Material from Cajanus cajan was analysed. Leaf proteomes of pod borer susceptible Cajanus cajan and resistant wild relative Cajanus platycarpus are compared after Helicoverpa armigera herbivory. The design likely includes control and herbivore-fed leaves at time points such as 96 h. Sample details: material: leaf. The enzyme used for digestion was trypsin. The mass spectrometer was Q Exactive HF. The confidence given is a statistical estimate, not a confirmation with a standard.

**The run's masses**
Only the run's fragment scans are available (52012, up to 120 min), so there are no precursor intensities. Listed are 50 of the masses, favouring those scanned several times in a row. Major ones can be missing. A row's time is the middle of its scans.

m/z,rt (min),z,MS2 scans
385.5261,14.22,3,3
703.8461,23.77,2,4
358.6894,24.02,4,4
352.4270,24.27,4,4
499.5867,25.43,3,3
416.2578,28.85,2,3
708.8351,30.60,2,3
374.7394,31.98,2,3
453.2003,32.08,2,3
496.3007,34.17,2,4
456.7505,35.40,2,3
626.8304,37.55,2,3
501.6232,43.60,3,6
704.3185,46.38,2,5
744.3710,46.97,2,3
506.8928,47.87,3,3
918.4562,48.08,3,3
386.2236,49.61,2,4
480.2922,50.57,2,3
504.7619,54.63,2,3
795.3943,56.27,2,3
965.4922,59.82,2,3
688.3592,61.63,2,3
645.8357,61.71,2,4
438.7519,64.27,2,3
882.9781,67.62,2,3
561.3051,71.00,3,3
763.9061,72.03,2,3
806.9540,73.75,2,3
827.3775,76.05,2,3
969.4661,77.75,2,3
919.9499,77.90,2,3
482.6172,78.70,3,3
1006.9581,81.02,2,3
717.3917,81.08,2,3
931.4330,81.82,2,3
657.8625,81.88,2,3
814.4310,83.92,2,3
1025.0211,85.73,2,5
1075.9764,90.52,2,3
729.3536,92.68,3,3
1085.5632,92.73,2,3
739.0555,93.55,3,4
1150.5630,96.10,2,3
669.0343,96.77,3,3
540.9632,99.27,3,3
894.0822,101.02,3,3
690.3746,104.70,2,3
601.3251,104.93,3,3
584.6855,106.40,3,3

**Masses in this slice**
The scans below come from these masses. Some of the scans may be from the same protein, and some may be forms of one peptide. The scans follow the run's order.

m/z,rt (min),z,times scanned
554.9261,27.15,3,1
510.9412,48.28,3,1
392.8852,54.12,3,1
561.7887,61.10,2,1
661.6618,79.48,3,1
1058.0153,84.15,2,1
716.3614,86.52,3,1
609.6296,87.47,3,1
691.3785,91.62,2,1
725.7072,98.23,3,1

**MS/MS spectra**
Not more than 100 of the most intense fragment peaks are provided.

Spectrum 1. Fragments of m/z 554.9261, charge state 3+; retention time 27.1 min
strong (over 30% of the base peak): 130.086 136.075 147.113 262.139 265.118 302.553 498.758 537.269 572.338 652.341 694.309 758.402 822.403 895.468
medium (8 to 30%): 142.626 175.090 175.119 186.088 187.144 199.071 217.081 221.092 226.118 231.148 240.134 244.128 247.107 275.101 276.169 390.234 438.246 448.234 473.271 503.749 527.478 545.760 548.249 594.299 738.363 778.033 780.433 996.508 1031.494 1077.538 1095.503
Fragment assignments:
m/z 130.086: y1-NH3
m/z 136.075: Imm-Y
m/z 147.113: y1
m/z 244.128: y2-H2O
m/z 262.139: y2
m/z 276.169: b2
m/z 390.234: y3
m/z 473.271: y4-CH4SO
m/z 537.269: y4
m/z 548.249: y10++
m/z 572.338: y5-CH4SO
m/z 694.309: y12++
m/z 758.402: y7-CH4SO
m/z 822.403: y7
m/z 1031.494: y10-CH4SO
m/z 1095.503: y10
Candidate sequences:
1. FKEYGSEGEVM[Oxidation]KDK [90%]
Protein: TPR repeat-containing protein At1g05150 family (KK1_002813, A0A151SP00)

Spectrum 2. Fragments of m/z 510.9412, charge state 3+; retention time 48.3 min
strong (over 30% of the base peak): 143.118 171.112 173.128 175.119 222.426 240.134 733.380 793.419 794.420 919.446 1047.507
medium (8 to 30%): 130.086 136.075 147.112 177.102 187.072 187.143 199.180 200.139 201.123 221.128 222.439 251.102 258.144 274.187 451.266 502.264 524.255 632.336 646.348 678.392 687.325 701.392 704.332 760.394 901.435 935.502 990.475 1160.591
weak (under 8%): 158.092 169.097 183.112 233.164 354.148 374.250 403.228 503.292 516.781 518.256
Fragment assignments:
m/z 143.118: a2
m/z 158.092: y1-NH3
m/z 171.112: b2
m/z 173.128: internal-SL-CO
m/z 175.119: y1
m/z 183.112: internal-SL-H2O
m/z 187.072: internal-GE
m/z 200.139: internal-AK
m/z 201.123: internal-SL
m/z 240.134: b3-H2O
m/z 258.144: b3
m/z 374.250: y3
m/z 503.292: y4
m/z 524.255: y10++
m/z 632.336: y5
m/z 733.380: y6
m/z 901.435: y8-H2O
m/z 919.446: y8
m/z 990.475: y9
m/z 1047.507: y10
m/z 1160.591: y11
Candidate sequences:
1. AVSLLGAGETEEAKR [99%]
Protein: TPR repeat-containing protein At1g05150 family (KK1_002813, A0A151SP00)
Probably co-isolated: LLFKDEVR [z=2] - y2 274.187, y3 403.228, y4 518.256, y5 646.348, y6 793.419

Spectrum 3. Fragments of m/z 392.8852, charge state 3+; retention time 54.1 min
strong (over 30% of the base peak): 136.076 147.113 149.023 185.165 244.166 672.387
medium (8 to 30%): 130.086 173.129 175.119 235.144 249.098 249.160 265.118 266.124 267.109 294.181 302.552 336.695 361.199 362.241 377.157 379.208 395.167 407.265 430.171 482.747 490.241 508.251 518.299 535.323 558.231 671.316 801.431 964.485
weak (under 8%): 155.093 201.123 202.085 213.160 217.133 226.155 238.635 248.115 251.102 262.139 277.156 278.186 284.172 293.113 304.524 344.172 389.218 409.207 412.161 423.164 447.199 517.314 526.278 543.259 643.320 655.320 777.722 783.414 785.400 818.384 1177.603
Fragment assignments:
m/z 130.086: y1-NH3
m/z 136.076: Imm-Y
m/z 147.113: y1
m/z 185.165: a2
m/z 213.160: b2
m/z 249.098: internal-EH-H2O
m/z 265.118: internal-YE-CO
m/z 266.124: internal-HQ
m/z 267.109: internal-EH
m/z 277.156: y2-NH3
m/z 293.113: internal-YE
m/z 294.181: y2
m/z 336.695: y5++
m/z 377.157: internal-EHQ-H2O
m/z 379.208: internal-HQL
m/z 389.218: internal-QLF
m/z 395.167: internal-EHQ
m/z 407.265: y3
m/z 412.161: internal-YEH-H2O
m/z 430.171: internal-YEH
m/z 482.747: y7++
m/z 508.251: internal-EHQL
m/z 517.314: y4-H2O
m/z 518.299: y4-NH3
m/z 526.278: internal-HQLF
m/z 535.323: y4
m/z 543.259: internal-LYEH
m/z 558.231: internal-YEHQ
m/z 672.387: y5
m/z 783.414: y6-H2O
m/z 801.431: y6
m/z 964.485: y7
Candidate sequences:
1. VLYEHQLFK [99%]
Protein: TPR repeat-containing protein At1g05150 family (KK1_002813, A0A151SP00)

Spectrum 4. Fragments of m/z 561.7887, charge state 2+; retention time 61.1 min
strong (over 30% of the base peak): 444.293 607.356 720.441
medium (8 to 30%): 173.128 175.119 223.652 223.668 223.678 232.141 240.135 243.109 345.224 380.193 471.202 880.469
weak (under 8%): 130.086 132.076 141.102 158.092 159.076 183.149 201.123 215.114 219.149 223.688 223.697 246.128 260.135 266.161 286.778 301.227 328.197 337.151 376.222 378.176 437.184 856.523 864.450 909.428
Fragment assignments:
m/z 158.092: y1-NH3
m/z 175.119: y1
m/z 215.114: a3
m/z 232.141: y2
m/z 243.109: b3
m/z 328.197: y3-NH3
m/z 345.224: y3
m/z 376.222: internal-LYV
m/z 437.184: internal-C[Carbamidomethyl]LY
m/z 444.293: y4
m/z 607.356: y5
m/z 720.441: y6
m/z 880.469: y7
Candidate sequences:
1. AGNC[Carbamidomethyl]LYVLGR [99%]
Protein: TPR repeat-containing protein At1g05150 family (KK1_002813, A0A151SP00)

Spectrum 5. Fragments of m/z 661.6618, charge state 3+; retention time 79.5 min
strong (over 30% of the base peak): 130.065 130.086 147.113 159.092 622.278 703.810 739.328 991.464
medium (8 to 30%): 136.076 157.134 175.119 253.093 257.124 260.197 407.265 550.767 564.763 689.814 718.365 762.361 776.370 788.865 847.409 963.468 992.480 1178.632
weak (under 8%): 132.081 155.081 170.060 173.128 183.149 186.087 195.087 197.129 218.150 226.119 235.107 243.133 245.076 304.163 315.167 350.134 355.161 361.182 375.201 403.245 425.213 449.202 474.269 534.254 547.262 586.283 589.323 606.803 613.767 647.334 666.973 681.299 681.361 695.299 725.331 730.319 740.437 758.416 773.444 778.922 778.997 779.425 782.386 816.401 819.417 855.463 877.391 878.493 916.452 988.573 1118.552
Fragment assignments:
m/z 130.086: y1-NH3
m/z 136.076: Imm-Y
m/z 147.113: y1
m/z 159.092: Imm-W
m/z 195.087: internal-GH
m/z 235.107: internal-YA
m/z 253.093: internal-HD
m/z 260.197: y2
m/z 350.134: internal-DYA
m/z 403.245: b3
m/z 407.265: y3
m/z 449.202: internal-DYAV
m/z 564.763: b9++
m/z 589.323: b4
m/z 613.767: b10-NH3++
m/z 622.278: b10++
m/z 695.299: b11-NH3++
m/z 703.810: b11++
m/z 718.365: b5
m/z 730.319: b12-H2O++
m/z 739.328: b12++
m/z 740.437: y6
m/z 788.865: b13++
m/z 819.417: a6
m/z 847.409: b6
m/z 855.463: y7
m/z 963.468: a8
m/z 991.464: b8
m/z 1118.552: y10-H2O
Candidate sequences:
1. RVFWEESGHDYAVFLK [99%]
Protein: TPR repeat-containing protein At1g05150 family (KK1_002813, A0A151SP00)

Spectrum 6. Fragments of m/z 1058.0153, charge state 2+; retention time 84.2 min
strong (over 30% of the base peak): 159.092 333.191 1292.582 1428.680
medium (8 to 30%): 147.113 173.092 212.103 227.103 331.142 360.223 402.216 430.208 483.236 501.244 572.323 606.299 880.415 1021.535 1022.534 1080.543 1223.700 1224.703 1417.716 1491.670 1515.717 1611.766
Fragment assignments:
m/z 147.113: y1
m/z 159.092: Imm-W
m/z 173.092: b2
m/z 212.103: internal-PN
m/z 333.191: y2
m/z 402.216: a4
m/z 430.208: b4
m/z 483.236: b5-H2O
m/z 501.244: b5
m/z 1080.543: y9
m/z 1428.680: y12
m/z 1515.717: y13
Candidate sequences:
1. TAAWAVSPNHGIVFDDTWK [90%]
Protein: TPR repeat-containing protein At1g05150 family (KK1_002813, A0A151SP00)

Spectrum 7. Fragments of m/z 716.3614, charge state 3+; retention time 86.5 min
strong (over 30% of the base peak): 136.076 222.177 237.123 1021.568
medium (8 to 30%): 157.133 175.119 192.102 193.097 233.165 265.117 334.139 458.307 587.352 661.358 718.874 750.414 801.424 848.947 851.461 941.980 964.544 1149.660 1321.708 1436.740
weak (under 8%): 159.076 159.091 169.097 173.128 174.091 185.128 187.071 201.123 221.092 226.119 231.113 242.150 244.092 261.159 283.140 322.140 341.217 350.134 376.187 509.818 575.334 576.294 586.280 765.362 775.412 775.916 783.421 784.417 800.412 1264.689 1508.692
Fragment assignments:
m/z 136.076: Imm-Y
m/z 159.076: internal-GE-CO
m/z 175.119: y1
m/z 187.071: internal-GE
m/z 193.097: internal-YG-CO
m/z 221.092: internal-YG
m/z 233.165: internal-FI-CO
m/z 237.123: a2
m/z 261.159: internal-FI
m/z 265.117: b2
m/z 322.140: b3
m/z 334.139: internal-GEF
m/z 350.134: internal-YGE
m/z 376.187: internal-FID
m/z 458.307: y4
m/z 575.334: y10++
m/z 587.352: y5
m/z 661.358: y12++
m/z 718.874: y13++
m/z 750.414: y6
m/z 775.412: y14++
m/z 775.916: y14++ isotope
m/z 848.947: y15++
m/z 851.461: y7
m/z 941.980: y17++
m/z 964.544: y8
m/z 1021.568: y9
m/z 1149.660: y10
m/z 1264.689: y11
m/z 1321.708: y12
m/z 1436.740: y13
Candidate sequences:
1. TYGEFIDGDKGLTYEGLLR [99%]
Protein: TPR repeat-containing protein At1g05150 family (KK1_002813, A0A151SP00)

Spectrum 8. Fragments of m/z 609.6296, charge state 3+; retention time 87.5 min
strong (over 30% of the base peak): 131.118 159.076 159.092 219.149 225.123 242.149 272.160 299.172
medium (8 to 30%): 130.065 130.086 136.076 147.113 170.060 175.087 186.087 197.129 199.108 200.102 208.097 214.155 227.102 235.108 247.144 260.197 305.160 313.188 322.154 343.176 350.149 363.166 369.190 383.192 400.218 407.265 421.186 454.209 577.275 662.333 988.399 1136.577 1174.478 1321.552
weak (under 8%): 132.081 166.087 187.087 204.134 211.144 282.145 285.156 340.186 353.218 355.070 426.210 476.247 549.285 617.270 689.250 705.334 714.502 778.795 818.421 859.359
Relative to scan 5, the neutral mass is about 156.10 Da lighter. Shared peaks include that scan's y1, y2 and y3. Shifted by that mass: that scan's b3 to 247.144 (b2 here).
Fragment assignments:
m/z 130.086: y1-NH3
m/z 136.076: Imm-Y
m/z 147.113: y1
m/z 159.092: Imm-W
m/z 204.134: y3++
m/z 219.149: a2
m/z 247.144: b2
m/z 260.197: y2
m/z 407.265: y3
m/z 1136.577: y10
m/z 1321.552: b11
Candidate sequences:
1. VFWEESGHDYAVFLK [65%]
Protein: TPR repeat-containing protein At1g05150 family (KK1_002813, A0A151SP00), if the peptide is right

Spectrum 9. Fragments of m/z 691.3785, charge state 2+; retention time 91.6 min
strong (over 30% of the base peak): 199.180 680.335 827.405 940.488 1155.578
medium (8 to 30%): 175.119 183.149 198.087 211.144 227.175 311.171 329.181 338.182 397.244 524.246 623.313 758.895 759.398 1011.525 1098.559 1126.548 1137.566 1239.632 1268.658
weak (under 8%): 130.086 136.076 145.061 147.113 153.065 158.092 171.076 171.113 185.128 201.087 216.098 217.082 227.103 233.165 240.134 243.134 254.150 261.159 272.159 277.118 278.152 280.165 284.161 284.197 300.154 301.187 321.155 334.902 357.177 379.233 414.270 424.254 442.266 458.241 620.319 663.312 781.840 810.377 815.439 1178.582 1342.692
Fragment assignments:
m/z 136.076: Imm-Y
m/z 145.061: internal-GS
m/z 158.092: y1-NH3
m/z 171.113: internal-LG
m/z 175.119: y1
m/z 185.128: internal-AL
m/z 198.087: internal-GSA-H2O
m/z 199.180: a2
m/z 216.098: internal-GSA
m/z 227.175: b2
m/z 233.165: internal-LF-CO
m/z 254.150: internal-SAL-H2O
m/z 261.159: internal-LF
m/z 272.159: internal-SAL
m/z 284.197: b3
m/z 321.155: y2-NH3
m/z 329.181: internal-LGSA
m/z 338.182: y2
m/z 414.270: a5
m/z 424.254: b5-H2O
m/z 442.266: b5
m/z 524.246: y4
m/z 623.313: y5
m/z 663.312: y6-NH3
m/z 680.335: y6
m/z 810.377: y7-NH3
m/z 827.405: y7
m/z 940.488: y8
m/z 1011.525: y9
m/z 1098.559: y10
m/z 1137.566: y11-H2O
m/z 1155.578: y11
m/z 1268.658: y12
Candidate sequences:
1. LLGSALFGVGEYR [99%]
Protein: TPR repeat-containing protein At1g05150 family (KK1_002813, A0A151SP00)

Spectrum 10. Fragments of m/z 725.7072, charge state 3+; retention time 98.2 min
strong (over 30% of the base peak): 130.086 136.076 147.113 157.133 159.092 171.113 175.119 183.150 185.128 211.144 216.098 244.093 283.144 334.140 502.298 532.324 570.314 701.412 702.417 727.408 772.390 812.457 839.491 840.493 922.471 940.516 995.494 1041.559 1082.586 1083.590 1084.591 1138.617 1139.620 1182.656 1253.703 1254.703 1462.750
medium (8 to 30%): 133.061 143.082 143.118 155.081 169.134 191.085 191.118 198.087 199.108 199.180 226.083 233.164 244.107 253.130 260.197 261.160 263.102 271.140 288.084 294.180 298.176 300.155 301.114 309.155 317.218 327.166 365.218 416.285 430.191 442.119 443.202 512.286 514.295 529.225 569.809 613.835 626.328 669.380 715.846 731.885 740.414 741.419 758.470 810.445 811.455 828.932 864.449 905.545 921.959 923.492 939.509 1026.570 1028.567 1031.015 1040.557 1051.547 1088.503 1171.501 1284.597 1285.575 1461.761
Fragment assignments:
m/z 130.086: y1-NH3
m/z 147.113: y1
m/z 157.133: a2
m/z 159.092: Imm-W
m/z 185.128: b2
m/z 260.197: y2
m/z 502.298: y5
m/z 715.846: y12++
m/z 772.390: y13++
m/z 828.932: y14++
m/z 864.449: y15++
m/z 921.959: y16++
m/z 995.494: y17++
m/z 1031.015: y18++
m/z 1088.503: y10
Candidate sequences:
1. IAFDALLWRPMNEDGANIK via the M+1 peak [99%]
Protein: TPR repeat-containing protein At1g05150 family (KK1_002813, A0A151SP00)

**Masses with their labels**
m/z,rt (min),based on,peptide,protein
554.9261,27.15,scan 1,FKEYGSEGEVM[Oxidation]KDK,TPR repeat-containing protein At1g05150 family (A0A151SP00)
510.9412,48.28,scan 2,AVSLLGAGETEEAKR,TPR repeat-containing protein At1g05150 family (A0A151SP00)
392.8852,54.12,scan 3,VLYEHQLFK,TPR repeat-containing protein At1g05150 family (A0A151SP00)
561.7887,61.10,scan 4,AGNC[Carbamidomethyl]LYVLGR,TPR repeat-containing protein At1g05150 family (A0A151SP00)
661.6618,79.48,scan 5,RVFWEESGHDYAVFLK,TPR repeat-containing protein At1g05150 family (A0A151SP00)
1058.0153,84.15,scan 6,TAAWAVSPNHGIVFDDTWK,TPR repeat-containing protein At1g05150 family (A0A151SP00)
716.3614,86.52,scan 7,TYGEFIDGDKGLTYEGLLR,TPR repeat-containing protein At1g05150 family (A0A151SP00)
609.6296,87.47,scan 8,VFWEESGHDYAVFLK (uncertain),"TPR repeat-containing protein At1g05150 family (A0A151SP00), if the peptide is right"
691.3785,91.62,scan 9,LLGSALFGVGEYR,TPR repeat-containing protein At1g05150 family (A0A151SP00)
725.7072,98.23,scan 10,IAFDALLWRPMNEDGANIK via the M+1 peak,TPR repeat-containing protein At1g05150 family (A0A151SP00)

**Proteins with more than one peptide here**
- Scans 1, 2, 3, 4, 5, 6, 7, 9 and 10: 9 peptides of TPR repeat-containing protein At1g05150 family (KK1_002813, A0A151SP00). These scans cover residues 29-47, 101-119, 169-184, 212-220, 243-252, 318-330, 422-436, 612-630 and 746-759 of its 771 residues. Scan 8 may belong here too.